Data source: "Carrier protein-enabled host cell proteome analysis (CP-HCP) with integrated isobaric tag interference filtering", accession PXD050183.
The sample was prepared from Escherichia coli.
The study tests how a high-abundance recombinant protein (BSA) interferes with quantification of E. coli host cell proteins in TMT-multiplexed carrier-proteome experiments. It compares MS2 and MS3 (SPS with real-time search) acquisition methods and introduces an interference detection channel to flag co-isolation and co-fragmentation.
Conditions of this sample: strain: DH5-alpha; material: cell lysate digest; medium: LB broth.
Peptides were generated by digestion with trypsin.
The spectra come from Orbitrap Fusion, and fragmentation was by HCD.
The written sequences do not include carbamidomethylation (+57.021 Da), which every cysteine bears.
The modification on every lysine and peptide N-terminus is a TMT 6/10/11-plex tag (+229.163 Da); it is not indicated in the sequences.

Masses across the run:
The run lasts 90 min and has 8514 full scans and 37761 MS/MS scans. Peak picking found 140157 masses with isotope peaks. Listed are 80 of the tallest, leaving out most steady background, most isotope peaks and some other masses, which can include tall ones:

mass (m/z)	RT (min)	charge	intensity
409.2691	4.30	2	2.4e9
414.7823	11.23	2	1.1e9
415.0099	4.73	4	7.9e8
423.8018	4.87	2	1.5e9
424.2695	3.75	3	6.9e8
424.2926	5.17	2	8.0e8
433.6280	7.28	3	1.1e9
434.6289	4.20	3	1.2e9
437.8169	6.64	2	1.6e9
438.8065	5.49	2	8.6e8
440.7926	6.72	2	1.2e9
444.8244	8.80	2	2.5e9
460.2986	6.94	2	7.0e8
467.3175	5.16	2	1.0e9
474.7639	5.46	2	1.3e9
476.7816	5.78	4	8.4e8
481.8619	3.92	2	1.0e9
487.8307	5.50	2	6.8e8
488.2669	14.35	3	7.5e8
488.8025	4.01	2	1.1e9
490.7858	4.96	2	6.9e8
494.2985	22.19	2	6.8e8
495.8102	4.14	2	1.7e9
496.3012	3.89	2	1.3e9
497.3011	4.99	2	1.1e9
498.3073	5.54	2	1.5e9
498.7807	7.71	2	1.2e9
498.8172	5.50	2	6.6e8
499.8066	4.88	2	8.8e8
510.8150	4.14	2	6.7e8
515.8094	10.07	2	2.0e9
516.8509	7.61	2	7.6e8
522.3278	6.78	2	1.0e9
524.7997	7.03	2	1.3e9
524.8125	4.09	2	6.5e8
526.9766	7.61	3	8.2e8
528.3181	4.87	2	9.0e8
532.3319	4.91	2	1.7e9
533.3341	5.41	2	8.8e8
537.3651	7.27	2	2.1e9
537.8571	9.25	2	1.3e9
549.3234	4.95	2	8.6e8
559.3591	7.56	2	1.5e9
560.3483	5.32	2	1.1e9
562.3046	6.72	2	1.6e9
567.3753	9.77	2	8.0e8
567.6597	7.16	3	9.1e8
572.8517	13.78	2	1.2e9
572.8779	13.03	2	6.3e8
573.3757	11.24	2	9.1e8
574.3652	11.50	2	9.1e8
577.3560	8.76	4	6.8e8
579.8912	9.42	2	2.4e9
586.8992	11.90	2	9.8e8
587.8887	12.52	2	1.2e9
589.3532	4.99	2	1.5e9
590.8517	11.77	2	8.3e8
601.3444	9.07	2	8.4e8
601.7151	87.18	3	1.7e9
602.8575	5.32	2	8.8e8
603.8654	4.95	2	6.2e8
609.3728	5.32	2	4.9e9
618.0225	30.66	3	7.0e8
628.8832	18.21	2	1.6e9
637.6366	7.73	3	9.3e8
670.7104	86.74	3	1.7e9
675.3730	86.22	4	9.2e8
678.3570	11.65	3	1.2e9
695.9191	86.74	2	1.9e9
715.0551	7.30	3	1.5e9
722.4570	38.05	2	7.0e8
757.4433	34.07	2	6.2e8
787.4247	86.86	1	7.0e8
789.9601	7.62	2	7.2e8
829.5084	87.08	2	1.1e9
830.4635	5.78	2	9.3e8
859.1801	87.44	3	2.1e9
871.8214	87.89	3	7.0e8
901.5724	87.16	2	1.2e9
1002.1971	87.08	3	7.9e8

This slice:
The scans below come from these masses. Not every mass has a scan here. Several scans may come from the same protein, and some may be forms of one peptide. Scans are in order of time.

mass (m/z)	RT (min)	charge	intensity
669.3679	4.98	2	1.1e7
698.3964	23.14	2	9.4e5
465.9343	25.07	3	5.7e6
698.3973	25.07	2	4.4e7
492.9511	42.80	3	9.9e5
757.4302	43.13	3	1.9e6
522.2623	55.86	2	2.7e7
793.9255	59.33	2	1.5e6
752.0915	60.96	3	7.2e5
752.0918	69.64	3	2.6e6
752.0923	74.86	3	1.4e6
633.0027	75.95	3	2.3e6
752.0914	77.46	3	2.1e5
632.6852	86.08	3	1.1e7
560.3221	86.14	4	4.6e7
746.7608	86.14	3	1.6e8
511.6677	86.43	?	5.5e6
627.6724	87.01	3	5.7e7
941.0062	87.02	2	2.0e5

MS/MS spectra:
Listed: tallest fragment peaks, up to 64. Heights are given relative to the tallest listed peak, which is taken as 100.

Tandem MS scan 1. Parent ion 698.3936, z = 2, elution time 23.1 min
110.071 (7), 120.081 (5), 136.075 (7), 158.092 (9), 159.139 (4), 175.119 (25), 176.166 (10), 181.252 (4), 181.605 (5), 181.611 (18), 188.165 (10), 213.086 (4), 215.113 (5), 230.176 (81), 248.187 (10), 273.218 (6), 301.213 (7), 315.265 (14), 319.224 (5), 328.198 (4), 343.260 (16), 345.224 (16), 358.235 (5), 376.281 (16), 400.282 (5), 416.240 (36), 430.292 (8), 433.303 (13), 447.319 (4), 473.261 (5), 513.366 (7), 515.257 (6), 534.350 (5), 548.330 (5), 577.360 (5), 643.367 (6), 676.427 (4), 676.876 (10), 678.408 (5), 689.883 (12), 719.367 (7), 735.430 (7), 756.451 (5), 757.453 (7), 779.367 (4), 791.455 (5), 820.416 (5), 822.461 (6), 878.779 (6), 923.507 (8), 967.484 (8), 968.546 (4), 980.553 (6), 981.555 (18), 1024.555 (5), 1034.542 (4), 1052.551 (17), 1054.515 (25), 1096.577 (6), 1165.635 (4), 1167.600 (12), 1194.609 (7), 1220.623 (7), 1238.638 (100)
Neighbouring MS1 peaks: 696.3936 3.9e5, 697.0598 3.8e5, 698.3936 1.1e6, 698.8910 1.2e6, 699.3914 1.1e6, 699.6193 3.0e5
Peak labels:
y1 +K 376.281
y2 +A 447.319
y3 +S 534.350
y7 980.553
b1 +A 301.213
b2 +D 416.240
y2-NH3 430.292
a1 273.218
parent-NH3++ 689.883
Top hit: ADMLAMSAK [65%]; anything else [35%]
From: Tryptophanase (tnaA, P0A853), if the peptide is right

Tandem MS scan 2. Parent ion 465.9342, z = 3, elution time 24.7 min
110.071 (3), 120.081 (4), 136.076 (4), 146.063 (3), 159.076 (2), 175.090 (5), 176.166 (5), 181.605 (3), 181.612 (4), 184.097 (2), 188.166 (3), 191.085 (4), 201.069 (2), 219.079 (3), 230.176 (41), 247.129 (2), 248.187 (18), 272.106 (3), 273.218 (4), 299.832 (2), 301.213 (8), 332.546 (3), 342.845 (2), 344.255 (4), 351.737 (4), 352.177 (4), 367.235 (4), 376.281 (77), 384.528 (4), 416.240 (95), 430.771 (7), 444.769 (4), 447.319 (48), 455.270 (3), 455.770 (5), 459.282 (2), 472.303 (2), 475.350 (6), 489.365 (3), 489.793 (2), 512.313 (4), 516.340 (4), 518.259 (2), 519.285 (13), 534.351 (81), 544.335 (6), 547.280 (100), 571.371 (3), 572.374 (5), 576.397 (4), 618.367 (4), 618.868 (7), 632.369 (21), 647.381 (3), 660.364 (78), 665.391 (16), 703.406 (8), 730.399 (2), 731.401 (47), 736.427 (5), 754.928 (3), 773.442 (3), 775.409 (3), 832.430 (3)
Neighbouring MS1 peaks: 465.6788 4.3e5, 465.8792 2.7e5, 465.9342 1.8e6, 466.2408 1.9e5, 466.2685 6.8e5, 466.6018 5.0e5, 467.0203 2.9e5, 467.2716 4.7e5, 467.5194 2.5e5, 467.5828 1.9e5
Peak labels:
y1 +K 376.281
y2 +A 447.319
y3 +S 534.351
y4 +M 665.391
y5 +A 736.427
b1 +A 301.213
b2 +D 416.240
b3 +M 547.280
b4 +L 660.364
b5 +A 731.401
y3-H2O 516.340
y4-H2O 647.381
a1 273.218
a3 519.285
a4 632.369
a5 703.406
SA internal 159.076
Top hit: ADMLAMSAK [99%]
From: Tryptophanase (tnaA, P0A853)

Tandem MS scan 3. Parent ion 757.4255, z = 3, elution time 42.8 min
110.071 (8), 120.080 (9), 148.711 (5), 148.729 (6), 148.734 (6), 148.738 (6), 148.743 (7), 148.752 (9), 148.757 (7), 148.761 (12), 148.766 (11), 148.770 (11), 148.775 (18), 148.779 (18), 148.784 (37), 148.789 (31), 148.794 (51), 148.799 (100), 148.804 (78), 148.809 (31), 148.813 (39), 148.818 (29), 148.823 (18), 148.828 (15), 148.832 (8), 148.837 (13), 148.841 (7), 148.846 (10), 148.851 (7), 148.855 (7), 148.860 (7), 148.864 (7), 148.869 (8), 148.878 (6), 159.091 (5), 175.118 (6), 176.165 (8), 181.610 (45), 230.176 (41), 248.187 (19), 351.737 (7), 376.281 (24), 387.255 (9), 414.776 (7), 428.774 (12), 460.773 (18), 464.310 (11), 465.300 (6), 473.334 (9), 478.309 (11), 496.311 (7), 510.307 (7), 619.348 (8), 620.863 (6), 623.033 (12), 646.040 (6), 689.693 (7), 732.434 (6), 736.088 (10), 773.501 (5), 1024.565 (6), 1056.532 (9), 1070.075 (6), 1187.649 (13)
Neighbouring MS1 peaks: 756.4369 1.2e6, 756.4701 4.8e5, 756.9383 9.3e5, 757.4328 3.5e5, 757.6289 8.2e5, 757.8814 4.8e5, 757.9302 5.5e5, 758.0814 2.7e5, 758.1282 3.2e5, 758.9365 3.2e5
Peak labels:
y1 +K 376.281
b2++ +KD 351.737
b3 +A 773.501
b3++ 387.255
b4++ +M(ox) 460.773
b5++ +V 510.307
y3-CH4SO 619.348
y4-CH4SO 732.434
parent-CH4SO+++ 736.088
Top hit: KDAM(ox)VPMGGLLCM(ox)K [50%]; KDAM(ox)VPM(ox)GGLLCMK [35%]
The peaks do not settle the modification site.
From: Tryptophanase (tnaA, P0A853)

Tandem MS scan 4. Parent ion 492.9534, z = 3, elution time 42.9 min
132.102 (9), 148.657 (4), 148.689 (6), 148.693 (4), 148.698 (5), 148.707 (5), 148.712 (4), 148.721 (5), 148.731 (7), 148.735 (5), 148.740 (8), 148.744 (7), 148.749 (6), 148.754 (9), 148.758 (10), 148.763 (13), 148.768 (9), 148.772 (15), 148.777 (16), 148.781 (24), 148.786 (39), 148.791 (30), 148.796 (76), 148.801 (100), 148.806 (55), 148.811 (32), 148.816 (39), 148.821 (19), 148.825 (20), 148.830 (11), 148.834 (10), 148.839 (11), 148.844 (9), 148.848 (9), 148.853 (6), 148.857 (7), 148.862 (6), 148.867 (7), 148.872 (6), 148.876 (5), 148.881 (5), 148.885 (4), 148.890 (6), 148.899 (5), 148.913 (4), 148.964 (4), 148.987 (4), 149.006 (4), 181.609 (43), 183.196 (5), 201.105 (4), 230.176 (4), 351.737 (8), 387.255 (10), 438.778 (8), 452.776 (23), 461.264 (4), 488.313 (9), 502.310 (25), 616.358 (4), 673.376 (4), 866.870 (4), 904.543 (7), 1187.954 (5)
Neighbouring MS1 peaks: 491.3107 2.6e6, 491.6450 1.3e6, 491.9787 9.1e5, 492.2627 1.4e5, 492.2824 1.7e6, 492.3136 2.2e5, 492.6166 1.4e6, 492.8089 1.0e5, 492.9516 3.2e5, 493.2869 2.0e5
Peak labels:
y1 +L 132.102
b2++ +KD 351.737
b3++ +A 387.255
b4 +M 904.543
b4++ 452.776
b5++ +V 502.310
b7++ +PM 616.358
b9++ +GG 673.376
Top hit: KDAMVPMGGL [65%]; anything else [35%]
From: Tryptophanase (tnaA, P0A853), if the peptide is right

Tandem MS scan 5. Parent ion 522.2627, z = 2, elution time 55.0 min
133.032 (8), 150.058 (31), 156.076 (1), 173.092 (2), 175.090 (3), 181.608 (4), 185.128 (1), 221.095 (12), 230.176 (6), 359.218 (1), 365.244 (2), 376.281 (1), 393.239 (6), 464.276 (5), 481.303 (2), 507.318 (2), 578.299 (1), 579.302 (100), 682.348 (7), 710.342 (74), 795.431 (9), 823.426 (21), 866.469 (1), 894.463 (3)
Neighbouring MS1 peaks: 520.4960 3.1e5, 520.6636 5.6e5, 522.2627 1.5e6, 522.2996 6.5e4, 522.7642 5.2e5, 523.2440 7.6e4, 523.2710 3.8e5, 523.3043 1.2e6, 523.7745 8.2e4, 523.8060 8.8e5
Peak labels:
y1 +M 150.058
y2 +A 221.095
b1 +Y 393.239
b2 +A 464.276
b3 +D 579.302
b4 +M 710.342
b5 +L 823.426
b6 +A 894.463
a1 365.244
a4 682.348
a5 795.431
a6 866.469
LA internal 185.128
Top hit: YADMLAM [99%]
From: Tryptophanase (tnaA, P0A853)

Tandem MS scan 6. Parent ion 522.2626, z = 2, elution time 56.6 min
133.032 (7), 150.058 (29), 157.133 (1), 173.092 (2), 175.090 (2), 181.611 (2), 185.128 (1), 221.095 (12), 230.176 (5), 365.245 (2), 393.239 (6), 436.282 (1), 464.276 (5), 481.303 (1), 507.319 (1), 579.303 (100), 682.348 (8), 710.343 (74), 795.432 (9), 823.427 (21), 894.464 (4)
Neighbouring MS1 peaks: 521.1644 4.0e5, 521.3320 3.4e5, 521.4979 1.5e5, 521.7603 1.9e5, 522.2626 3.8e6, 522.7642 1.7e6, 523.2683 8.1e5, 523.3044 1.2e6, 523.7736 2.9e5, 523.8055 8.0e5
Same precursor as scan 5, but 2 min later. Shared peaks include that scan's b1, b2, b3, b4, b5, b6, y1 and y2.
Peak labels:
y1 +M 150.058
y2 +A 221.095
b1 +Y 393.239
b2 +A 464.276
b3 +D 579.303
b4 +M 710.343
b5 +L 823.427
b6 +A 894.464
a1 365.245
a2 436.282
a4 682.348
a5 795.432
LA-CO internal 157.133
LA internal 185.128
Top hit: YADMLAM [99%]
From: Tryptophanase (tnaA, P0A853)

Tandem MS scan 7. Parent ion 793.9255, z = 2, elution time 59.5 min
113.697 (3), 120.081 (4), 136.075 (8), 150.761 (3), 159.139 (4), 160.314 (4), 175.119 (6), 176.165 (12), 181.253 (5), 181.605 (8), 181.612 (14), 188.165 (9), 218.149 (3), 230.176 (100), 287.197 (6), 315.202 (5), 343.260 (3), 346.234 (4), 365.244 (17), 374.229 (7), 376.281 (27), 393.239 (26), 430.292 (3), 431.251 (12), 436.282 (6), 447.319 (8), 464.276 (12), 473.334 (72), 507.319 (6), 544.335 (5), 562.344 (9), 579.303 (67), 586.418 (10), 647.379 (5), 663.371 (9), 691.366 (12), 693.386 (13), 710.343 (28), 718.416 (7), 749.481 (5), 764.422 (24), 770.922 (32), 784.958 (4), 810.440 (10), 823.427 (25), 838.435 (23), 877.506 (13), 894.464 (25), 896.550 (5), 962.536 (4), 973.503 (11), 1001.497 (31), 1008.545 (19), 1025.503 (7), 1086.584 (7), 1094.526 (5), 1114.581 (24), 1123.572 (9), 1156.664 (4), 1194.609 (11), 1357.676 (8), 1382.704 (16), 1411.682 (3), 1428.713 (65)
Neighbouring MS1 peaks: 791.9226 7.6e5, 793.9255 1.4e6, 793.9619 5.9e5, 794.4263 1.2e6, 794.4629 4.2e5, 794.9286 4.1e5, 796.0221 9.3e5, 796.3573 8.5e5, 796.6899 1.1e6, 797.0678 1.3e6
Against scan 5, the neutral mass is about 543.33 Da heavier. Recurring here: that scan's b1, b2, b3, b4, b5 and b6. Moved by the same mass: scan 5's y1 to 693.386 (y4 here), y2 to 764.422 (y5 here).
Peak labels:
y1 +K 376.281
y2 +A 447.319
y3 +S(fo) 562.344
y4 +M 693.386
y5 +A 764.422
y6 +L 877.506
y7 +M 1008.545
y8 +D 1123.572
y9 +A 1194.609
b1 +Y 393.239
b2 +A 464.276
b3 +D 579.303
b4 +M 710.343
b5 +L 823.427
b6 +A 894.464
b7 +M 1025.503
y2-NH3 430.292
y3-H2O 544.335
a1 365.244
a2 436.282
immonium Y 136.075
Top hit: YADMLAMS(fo)AK [90%]
From: Tryptophanase (tnaA, P0A853)

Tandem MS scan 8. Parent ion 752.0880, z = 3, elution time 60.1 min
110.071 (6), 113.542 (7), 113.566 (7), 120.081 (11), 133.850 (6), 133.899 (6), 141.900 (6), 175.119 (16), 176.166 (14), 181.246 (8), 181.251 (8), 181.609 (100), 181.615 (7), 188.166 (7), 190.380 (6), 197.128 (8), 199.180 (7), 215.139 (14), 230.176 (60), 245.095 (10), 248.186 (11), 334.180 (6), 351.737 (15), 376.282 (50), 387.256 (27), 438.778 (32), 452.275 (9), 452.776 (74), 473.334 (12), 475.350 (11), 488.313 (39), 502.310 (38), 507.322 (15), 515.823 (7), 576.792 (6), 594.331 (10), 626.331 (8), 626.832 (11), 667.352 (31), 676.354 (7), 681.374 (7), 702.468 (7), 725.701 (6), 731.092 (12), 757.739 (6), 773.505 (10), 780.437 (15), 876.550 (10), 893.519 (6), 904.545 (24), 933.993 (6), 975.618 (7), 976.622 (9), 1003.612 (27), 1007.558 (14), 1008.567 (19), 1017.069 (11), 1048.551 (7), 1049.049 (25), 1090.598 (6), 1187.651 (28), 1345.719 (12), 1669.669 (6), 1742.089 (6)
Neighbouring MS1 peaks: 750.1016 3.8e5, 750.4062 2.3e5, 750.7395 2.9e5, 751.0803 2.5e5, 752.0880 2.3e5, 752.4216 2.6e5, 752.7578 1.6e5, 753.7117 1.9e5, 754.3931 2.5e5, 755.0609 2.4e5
Peak labels:
y1 +K 376.282
y2 +M 507.322
y3 +C 667.352
y3++ 334.180
y4 +L 780.437
y5 +L 893.519
y7 +GG 1007.558
y9++ +PM(ox) 626.331
b2 +KD 702.468
b2++ 351.737
b3 +A 773.505
b3++ 387.256
b4 +M 904.545
b4++ 452.776
b5 +V 1003.612
b5++ 502.310
b9++ 681.374
y9-CH4SO++ 594.331
a4 876.550
a5 975.618
y9++ iso1 626.832
Top hit: KDAMVPM(ox)GGLLCMK [99%]
From: Tryptophanase (tnaA, P0A853)

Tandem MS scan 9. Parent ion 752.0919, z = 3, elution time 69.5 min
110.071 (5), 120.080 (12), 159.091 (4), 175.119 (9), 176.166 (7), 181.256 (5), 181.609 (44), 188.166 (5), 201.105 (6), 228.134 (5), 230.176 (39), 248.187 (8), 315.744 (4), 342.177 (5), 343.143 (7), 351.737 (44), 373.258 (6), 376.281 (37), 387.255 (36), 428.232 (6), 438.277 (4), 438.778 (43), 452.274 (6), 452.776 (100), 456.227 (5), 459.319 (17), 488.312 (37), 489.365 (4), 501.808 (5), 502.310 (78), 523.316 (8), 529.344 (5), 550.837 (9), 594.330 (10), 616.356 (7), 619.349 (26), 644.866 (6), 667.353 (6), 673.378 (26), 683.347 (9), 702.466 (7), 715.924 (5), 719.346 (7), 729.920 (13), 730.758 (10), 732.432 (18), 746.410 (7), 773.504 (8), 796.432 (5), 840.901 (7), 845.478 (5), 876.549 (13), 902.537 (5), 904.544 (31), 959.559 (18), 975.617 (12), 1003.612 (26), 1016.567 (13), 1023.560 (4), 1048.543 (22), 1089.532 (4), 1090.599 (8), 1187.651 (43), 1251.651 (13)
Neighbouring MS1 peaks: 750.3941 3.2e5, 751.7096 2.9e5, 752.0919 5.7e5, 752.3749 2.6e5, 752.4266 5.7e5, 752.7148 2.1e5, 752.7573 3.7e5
The same precursor as scan 8, but 9 min later. A modification may sit on another residue here, which would move the fragments between the two sites. Shared peaks include that scan's b2++, b3, b3++, b4, b4++, b5, b5++ and y1.
Peak labels:
y1 +K 376.281
y2 +M(ox) 523.316
y3 +C 683.347
y3++ 342.177
y4 +L 796.432
y7 +GGL 1023.560
y9 +PM 1251.651
b2 +KD 702.466
b2++ 351.737
b3 +A 773.504
b3++ 387.255
b4 +M 904.544
b4++ 452.776
b5 +V 1003.612
b5++ 502.310
b6++ +P 550.837
b7++ +M 616.356
b8++ +G 644.866
b9++ +G 673.378
b10++ +L 729.920
y2-CH4SO 459.319
y3-CH4SO 619.349
y4-CH4SO 732.432
y6-CH4SO 902.537
y7-CH4SO 959.559
y8-CH4SO 1090.599
y10-NH3++ 667.353
a4 876.549
a5 975.617
parent-CH4SO+++ 730.758
parent-NH3+++ 746.410
Top hit: KDAMVPMGGLLCM(ox)K [99%]
From: Tryptophanase (tnaA, P0A853)

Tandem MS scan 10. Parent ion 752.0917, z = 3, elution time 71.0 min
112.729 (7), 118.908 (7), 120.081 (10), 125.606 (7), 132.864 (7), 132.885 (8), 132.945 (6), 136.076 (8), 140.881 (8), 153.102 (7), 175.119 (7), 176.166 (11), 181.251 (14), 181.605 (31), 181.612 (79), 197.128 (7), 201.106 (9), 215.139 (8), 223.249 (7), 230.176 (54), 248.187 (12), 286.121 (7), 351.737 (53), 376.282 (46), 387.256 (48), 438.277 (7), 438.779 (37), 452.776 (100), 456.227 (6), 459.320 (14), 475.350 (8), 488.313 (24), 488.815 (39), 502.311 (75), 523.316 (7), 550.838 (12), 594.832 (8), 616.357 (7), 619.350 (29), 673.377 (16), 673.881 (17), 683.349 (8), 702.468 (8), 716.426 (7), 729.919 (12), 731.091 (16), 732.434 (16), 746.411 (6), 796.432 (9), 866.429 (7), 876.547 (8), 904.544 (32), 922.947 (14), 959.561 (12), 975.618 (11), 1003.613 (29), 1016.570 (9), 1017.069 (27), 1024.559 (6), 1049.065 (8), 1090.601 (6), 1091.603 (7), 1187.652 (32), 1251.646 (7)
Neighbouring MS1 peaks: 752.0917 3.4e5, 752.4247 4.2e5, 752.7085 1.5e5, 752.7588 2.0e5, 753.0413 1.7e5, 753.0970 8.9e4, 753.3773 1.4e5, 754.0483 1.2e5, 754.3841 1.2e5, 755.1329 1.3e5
The same precursor as scan 9, but 2 min later. The peaks in common include scan 9's b7++, b9++, b10++, y1, y2, y3, y4 and y9.
Peak labels:
y1 +K 376.282
y2 +M(ox) 523.316
y3 +C 683.349
y4 +L 796.432
y9 1251.646
b2 +KD 702.468
b2++ 351.737
b3++ +A 387.256
b4 +M 904.544
b4++ 452.776
b5 +V 1003.613
b5++ 502.311
b6++ +P 550.838
b7++ +M 616.357
b9++ +GG 673.377
b10++ +L 729.919
y2-CH4SO 459.320
y3-CH4SO 619.350
y4-CH4SO 732.434
y7-CH4SO 959.561
y8-CH4SO 1090.601
a4 876.547
a5 975.618
parent-NH3+++ 746.411
b9++ iso1 673.881
y8-CH4SO iso1 1091.603
Top hit: KDAMVPMGGLLCM(ox)K [99%]
From: Tryptophanase (tnaA, P0A853)

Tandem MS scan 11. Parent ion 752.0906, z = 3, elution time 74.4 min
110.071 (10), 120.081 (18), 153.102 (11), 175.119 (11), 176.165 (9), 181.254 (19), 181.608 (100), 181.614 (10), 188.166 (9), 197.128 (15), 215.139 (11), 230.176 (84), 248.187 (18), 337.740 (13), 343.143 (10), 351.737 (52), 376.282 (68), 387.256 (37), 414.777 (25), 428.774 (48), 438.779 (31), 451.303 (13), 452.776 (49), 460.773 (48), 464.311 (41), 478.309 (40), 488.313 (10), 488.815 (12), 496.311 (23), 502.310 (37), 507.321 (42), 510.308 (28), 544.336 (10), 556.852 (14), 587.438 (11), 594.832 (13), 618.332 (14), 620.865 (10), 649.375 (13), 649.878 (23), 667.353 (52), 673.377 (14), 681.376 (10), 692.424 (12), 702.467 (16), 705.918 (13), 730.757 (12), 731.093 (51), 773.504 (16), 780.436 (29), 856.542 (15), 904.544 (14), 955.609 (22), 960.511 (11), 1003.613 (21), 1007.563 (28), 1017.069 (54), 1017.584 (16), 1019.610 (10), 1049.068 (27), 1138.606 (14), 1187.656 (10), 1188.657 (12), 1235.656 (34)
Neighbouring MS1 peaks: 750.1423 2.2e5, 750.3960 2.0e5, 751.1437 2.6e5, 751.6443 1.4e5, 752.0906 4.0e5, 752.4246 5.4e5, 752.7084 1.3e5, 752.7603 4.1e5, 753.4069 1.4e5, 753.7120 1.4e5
The same precursor as scan 10, but 3 min later. A modification may sit on another residue here, which would move the fragments between the two sites. Shared peaks include scan 10's b2, b2++, b3++, b4, b4++, b5, b5++ and y1.
Peak labels:
y1 +K 376.282
y2 +M 507.321
y3 +C 667.353
y4 +L 780.436
y7 +GGL 1007.563
b1 +K 587.438
b2 +D 702.467
b2++ 351.737
b3 +A 773.504
b3++ 387.256
b4 +M 904.544
b4++ 452.776
b5 +V 1003.613
b5++ 502.310
b9++ 681.376
y9-CH4SO 1187.656
parent-CH4SO+++ 730.757
y9-CH4SO iso1 1188.657
Top hit: KDAMVPM(ox)GGLLCMK [50%]; KDAM(ox)VPMGGLLCMK [50%]
The peaks do not settle the modification site.
From: Tryptophanase (tnaA, P0A853)

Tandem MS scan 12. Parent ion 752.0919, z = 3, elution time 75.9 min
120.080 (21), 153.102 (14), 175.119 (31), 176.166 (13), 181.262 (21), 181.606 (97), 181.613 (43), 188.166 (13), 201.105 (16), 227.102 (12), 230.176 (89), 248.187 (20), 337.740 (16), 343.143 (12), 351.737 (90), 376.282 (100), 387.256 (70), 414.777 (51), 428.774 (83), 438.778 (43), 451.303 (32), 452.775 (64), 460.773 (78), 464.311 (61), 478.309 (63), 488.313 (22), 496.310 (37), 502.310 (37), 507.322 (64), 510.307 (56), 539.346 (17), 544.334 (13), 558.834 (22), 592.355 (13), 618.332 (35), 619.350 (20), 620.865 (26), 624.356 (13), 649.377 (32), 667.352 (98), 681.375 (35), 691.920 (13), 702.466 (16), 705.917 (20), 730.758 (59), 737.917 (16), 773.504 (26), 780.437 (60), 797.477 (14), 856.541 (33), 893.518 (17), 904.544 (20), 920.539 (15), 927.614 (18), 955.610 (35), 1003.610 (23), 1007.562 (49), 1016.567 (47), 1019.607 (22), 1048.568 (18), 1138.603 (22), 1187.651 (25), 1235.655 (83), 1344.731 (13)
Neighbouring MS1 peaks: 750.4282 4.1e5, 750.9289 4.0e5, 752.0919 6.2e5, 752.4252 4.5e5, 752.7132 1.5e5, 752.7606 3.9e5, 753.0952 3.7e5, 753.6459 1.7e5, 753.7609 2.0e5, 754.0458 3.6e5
Same precursor as scan 9, but 6 min later. A modification may sit on another residue here, which would move the fragments between the two sites. Shared peaks include scan 9's b2, b2++, b3, b3++ and y1.
Peak labels:
y1 +K 376.282
y2 +M 507.322
y3 +C 667.352
y4 +L 780.437
y5 +L 893.518
y7 +GG 1007.562
y8 +M 1138.603
y9 +P 1235.655
y9++ 618.332
b2 +KD 702.466
b2++ 351.737
b3 +A 773.504
b3++ 387.256
b4 +M(ox) 920.539
b4++ 460.773
b5 +V 1019.607
b5++ 510.307
b6++ +P 558.834
b7++ +M 624.356
b9++ +GG 681.375
b10++ +L 737.917
b4-CH4SO 856.541
b5-CH4SO 955.610
b9-NH3 1344.731
parent-CH4SO+++ 730.758
Top hit: KDAM(ox)VPMGGLLCMK [99%]
From: Tryptophanase (tnaA, P0A853)

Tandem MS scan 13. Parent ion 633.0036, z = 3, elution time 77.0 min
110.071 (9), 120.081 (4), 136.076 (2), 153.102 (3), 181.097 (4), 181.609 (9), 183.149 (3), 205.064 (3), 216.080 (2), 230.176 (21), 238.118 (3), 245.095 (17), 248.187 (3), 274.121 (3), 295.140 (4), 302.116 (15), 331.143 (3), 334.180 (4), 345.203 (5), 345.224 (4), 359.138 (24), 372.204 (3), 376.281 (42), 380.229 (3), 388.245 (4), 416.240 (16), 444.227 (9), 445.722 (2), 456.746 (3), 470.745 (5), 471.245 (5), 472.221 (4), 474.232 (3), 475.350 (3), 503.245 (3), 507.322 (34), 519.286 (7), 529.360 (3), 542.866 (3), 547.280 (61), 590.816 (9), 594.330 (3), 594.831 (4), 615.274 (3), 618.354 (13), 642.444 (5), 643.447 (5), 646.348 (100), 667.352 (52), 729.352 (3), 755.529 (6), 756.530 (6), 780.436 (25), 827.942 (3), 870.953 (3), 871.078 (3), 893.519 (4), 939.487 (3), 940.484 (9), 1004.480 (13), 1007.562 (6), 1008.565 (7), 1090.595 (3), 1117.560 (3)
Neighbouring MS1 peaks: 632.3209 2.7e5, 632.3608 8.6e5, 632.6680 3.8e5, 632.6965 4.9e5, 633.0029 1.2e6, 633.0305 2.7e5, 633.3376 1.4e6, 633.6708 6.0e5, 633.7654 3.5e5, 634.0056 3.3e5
Compared with scan 8, this peptide measures about 357.25 Da lighter. The peaks in common include that scan's y1, y2, y3, y3++, y4, y5 and y7. Moved by the same mass: scan 8's b4 to 547.280 (b3 here), b5 to 646.348 (b4 here).
Peak labels:
y1 +K 376.281
y2 +M 507.322
y3 +C 667.352
y3++ 334.180
y4 +L 780.436
y5 +L 893.519
y7 +GG 1007.562
b1 +D 345.203
b2 +A 416.240
b3 +M 547.280
b4 +V 646.348
b8 1004.480
b9 +L 1117.560
b8-CH4SO 940.484
a2 388.245
a3 519.286
a4 618.354
M(ox)G internal 205.064
PM(ox) internal 245.095
PM(ox)G internal 302.116
y7 iso1 1008.565
Top hit: DAMVPM(ox)GGLLCMK [99%]
From: Tryptophanase (tnaA, P0A853)

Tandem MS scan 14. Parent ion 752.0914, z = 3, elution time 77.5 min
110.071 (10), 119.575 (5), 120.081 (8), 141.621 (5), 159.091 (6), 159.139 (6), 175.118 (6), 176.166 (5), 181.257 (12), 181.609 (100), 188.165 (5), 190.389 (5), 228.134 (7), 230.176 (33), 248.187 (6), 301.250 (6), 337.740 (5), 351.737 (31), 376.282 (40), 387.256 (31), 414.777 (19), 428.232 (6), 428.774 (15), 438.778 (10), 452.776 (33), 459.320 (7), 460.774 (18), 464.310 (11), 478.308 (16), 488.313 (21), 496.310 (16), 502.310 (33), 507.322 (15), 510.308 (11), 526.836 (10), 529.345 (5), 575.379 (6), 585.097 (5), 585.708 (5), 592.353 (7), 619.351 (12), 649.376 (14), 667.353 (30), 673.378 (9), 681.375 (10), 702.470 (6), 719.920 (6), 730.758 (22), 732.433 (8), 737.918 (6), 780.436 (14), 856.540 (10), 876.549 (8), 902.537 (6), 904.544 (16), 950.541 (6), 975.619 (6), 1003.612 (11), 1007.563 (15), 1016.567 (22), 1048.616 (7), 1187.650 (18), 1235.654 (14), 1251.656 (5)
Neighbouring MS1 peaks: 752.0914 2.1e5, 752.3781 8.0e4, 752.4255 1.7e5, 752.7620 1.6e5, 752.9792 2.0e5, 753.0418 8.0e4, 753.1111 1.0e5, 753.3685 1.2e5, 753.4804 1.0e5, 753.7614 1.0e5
The same precursor as scan 10, but 6 min later. A modification may sit on another residue here, which would move the fragments between the two sites. Recurring here: scan 10's b2++, b3++, b4, b4++, b5, b5++, y1 and y9.
Peak labels:
y1 +K 376.282
y2 +M 507.322
y3 +C 667.353
y4 +L 780.436
y6 +GL 950.541
y7 +G 1007.563
y9 +PM(ox) 1251.656
b2 +KD 702.470
b2++ 351.737
b3++ +A 387.256
b4 +M 904.544
b4++ 452.776
b5 +V 1003.612
b5++ 502.310
b9++ 681.375
b10++ +L 737.918
a4 876.549
a5 975.619
parent-CH4SO+++ 730.758
Top hit: KDAMVPM(ox)GGLLCMK [98%]
From: Tryptophanase (tnaA, P0A853)

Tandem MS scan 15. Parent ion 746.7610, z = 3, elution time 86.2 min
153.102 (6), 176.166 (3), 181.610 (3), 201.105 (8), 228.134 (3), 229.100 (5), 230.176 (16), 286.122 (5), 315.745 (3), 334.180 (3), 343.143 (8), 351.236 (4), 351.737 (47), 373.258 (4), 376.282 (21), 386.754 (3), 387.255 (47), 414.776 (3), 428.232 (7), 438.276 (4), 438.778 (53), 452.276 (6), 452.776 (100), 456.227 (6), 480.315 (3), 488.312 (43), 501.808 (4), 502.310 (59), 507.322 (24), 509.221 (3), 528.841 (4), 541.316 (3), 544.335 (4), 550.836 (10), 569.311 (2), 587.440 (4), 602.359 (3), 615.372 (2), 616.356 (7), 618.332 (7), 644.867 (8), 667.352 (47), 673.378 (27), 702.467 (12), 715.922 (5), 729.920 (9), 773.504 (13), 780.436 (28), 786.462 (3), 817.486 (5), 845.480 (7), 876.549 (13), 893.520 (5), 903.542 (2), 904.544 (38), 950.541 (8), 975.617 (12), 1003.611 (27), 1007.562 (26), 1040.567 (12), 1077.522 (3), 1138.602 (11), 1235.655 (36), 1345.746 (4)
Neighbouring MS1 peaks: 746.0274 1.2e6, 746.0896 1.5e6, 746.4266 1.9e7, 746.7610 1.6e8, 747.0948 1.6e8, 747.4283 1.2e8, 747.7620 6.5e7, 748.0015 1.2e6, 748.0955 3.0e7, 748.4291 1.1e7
Against scan 8, the neutral mass is about 15.98 Da lighter. Shared peaks include that scan's b5++, y1, y2, y3, y3++, y4, y5 and y7. Moved by the same mass, divided by the ion's charge: scan 8's b9++ to 673.378, y9++ to 618.332.
Peak labels:
y1 +K 376.282
y2 +M 507.322
y3 +C 667.352
y3++ 334.180
y4 +L 780.436
y5 +L 893.520
y6 +G 950.541
y7 +G 1007.562
y8 +M 1138.602
y9 +P 1235.655
y9++ 618.332
b1 +K 587.440
b2 +D 702.467
b2++ 351.737
b3 +A 773.504
b3++ 387.255
b4 +M 904.544
b4++ 452.776
b5 +V 1003.611
b5++ 502.310
b6++ +P 550.836
b7++ +M 616.356
b8++ +G 644.867
b9 +G 1345.746
b9++ 673.378
b10++ +L 729.920
b11++ +L 786.462
a4 876.549
a5 975.617
PM-CO internal 201.105
GGL internal 228.134
PM internal 229.100
Top hit: KDAMVPMGGLLCMK [99%]
From: Tryptophanase (tnaA, P0A853)

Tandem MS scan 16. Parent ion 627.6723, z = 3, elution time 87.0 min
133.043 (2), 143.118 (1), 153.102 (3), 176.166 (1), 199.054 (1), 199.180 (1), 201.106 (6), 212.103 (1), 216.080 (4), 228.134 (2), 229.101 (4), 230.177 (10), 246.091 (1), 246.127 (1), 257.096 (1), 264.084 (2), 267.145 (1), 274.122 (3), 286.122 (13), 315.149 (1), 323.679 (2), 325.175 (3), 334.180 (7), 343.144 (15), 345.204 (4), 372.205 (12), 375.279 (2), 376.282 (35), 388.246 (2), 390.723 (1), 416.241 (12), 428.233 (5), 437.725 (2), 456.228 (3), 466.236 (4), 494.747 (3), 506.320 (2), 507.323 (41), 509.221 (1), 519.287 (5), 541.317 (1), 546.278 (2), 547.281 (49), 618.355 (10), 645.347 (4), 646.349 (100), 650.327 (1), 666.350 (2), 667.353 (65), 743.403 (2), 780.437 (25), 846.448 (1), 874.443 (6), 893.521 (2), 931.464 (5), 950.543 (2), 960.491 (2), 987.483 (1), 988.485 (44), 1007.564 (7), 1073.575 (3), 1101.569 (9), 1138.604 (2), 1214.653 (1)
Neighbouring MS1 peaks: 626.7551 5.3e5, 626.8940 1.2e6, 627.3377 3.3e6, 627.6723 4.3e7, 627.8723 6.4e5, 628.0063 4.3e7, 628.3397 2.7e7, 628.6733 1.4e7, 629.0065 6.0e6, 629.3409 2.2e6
Compared with scan 13, the neutral mass is about 15.99 Da lighter. The peaks in common include scan 13's b4, y1, y2, y3, y3++, y4, y5 and y7. Moved by the same mass: that scan's b8 to 988.485, b9 to 1101.569.
Peak labels:
y1 +K 376.282
y2 +M 507.323
y3 +C 667.353
y3++ 334.180
y4 +L 780.437
y4++ 390.723
y5 +L 893.521
y6 +G 950.543
y7 +G 1007.564
y8 +M 1138.604
b1 +D 345.204
b2 +A 416.241
b3 +M 547.281
b4 +V 646.349
b5 +P 743.403
b6 +M 874.443
b7 +G 931.464
b8 +G 988.485
b9 +L 1101.569
b10 +L 1214.653
y3-NH3 650.327
a2 388.246
a3 519.287
a4 618.355
a6 846.448
a8 960.491
a9 1073.575
PM-CO internal 201.106
GGL internal 228.134
PM internal 229.101
MGG internal 246.091
LC-CO internal 246.127
LC internal 274.122
PMG internal 286.122
PMGG internal 343.144
PMGGL internal 456.228
immonium C(cam) 133.043
Top hit: DAMVPMGGLLCMK [99%]
From: Tryptophanase (tnaA, P0A853)

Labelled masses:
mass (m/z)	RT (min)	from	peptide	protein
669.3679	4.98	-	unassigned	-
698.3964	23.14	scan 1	ADMLAMSAK (uncertain)	tnaA, if the peptide is right
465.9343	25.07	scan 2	ADMLAMSAK	tnaA
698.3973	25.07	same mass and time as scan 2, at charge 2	ADMLAMSAK	tnaA
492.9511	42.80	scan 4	KDAMVPMGGL (uncertain)	tnaA, if the peptide is right
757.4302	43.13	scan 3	KDAM(ox)VPMGGLLCM(ox)K (site uncertain)	tnaA
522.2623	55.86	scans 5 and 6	YADMLAM	tnaA
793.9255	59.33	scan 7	YADMLAMS(fo)AK	tnaA
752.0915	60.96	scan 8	KDAMVPM(ox)GGLLCMK	tnaA
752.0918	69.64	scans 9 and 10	KDAMVPMGGLLCM(ox)K	tnaA
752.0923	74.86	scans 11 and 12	KDAM(ox)VPMGGLLCMK	tnaA
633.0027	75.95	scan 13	DAMVPM(ox)GGLLCMK	tnaA
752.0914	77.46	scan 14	KDAMVPM(ox)GGLLCMK	tnaA
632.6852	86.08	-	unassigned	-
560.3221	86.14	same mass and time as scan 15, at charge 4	KDAMVPMGGLLCMK	tnaA
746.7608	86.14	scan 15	KDAMVPMGGLLCMK	tnaA
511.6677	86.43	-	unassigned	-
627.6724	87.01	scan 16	DAMVPMGGLLCMK	tnaA
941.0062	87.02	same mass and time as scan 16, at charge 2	DAMVPMGGLLCMK	tnaA

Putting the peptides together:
- Scans 2, 3, 5, 6, 7, 8, 9, 10, 11, 12, 13, 14, 15 and 16: 5 peptides of Tryptophanase (tnaA, P0A853). These scans cover residues 260-283 of its 471 residues. Scans 1 and 4 may belong here too.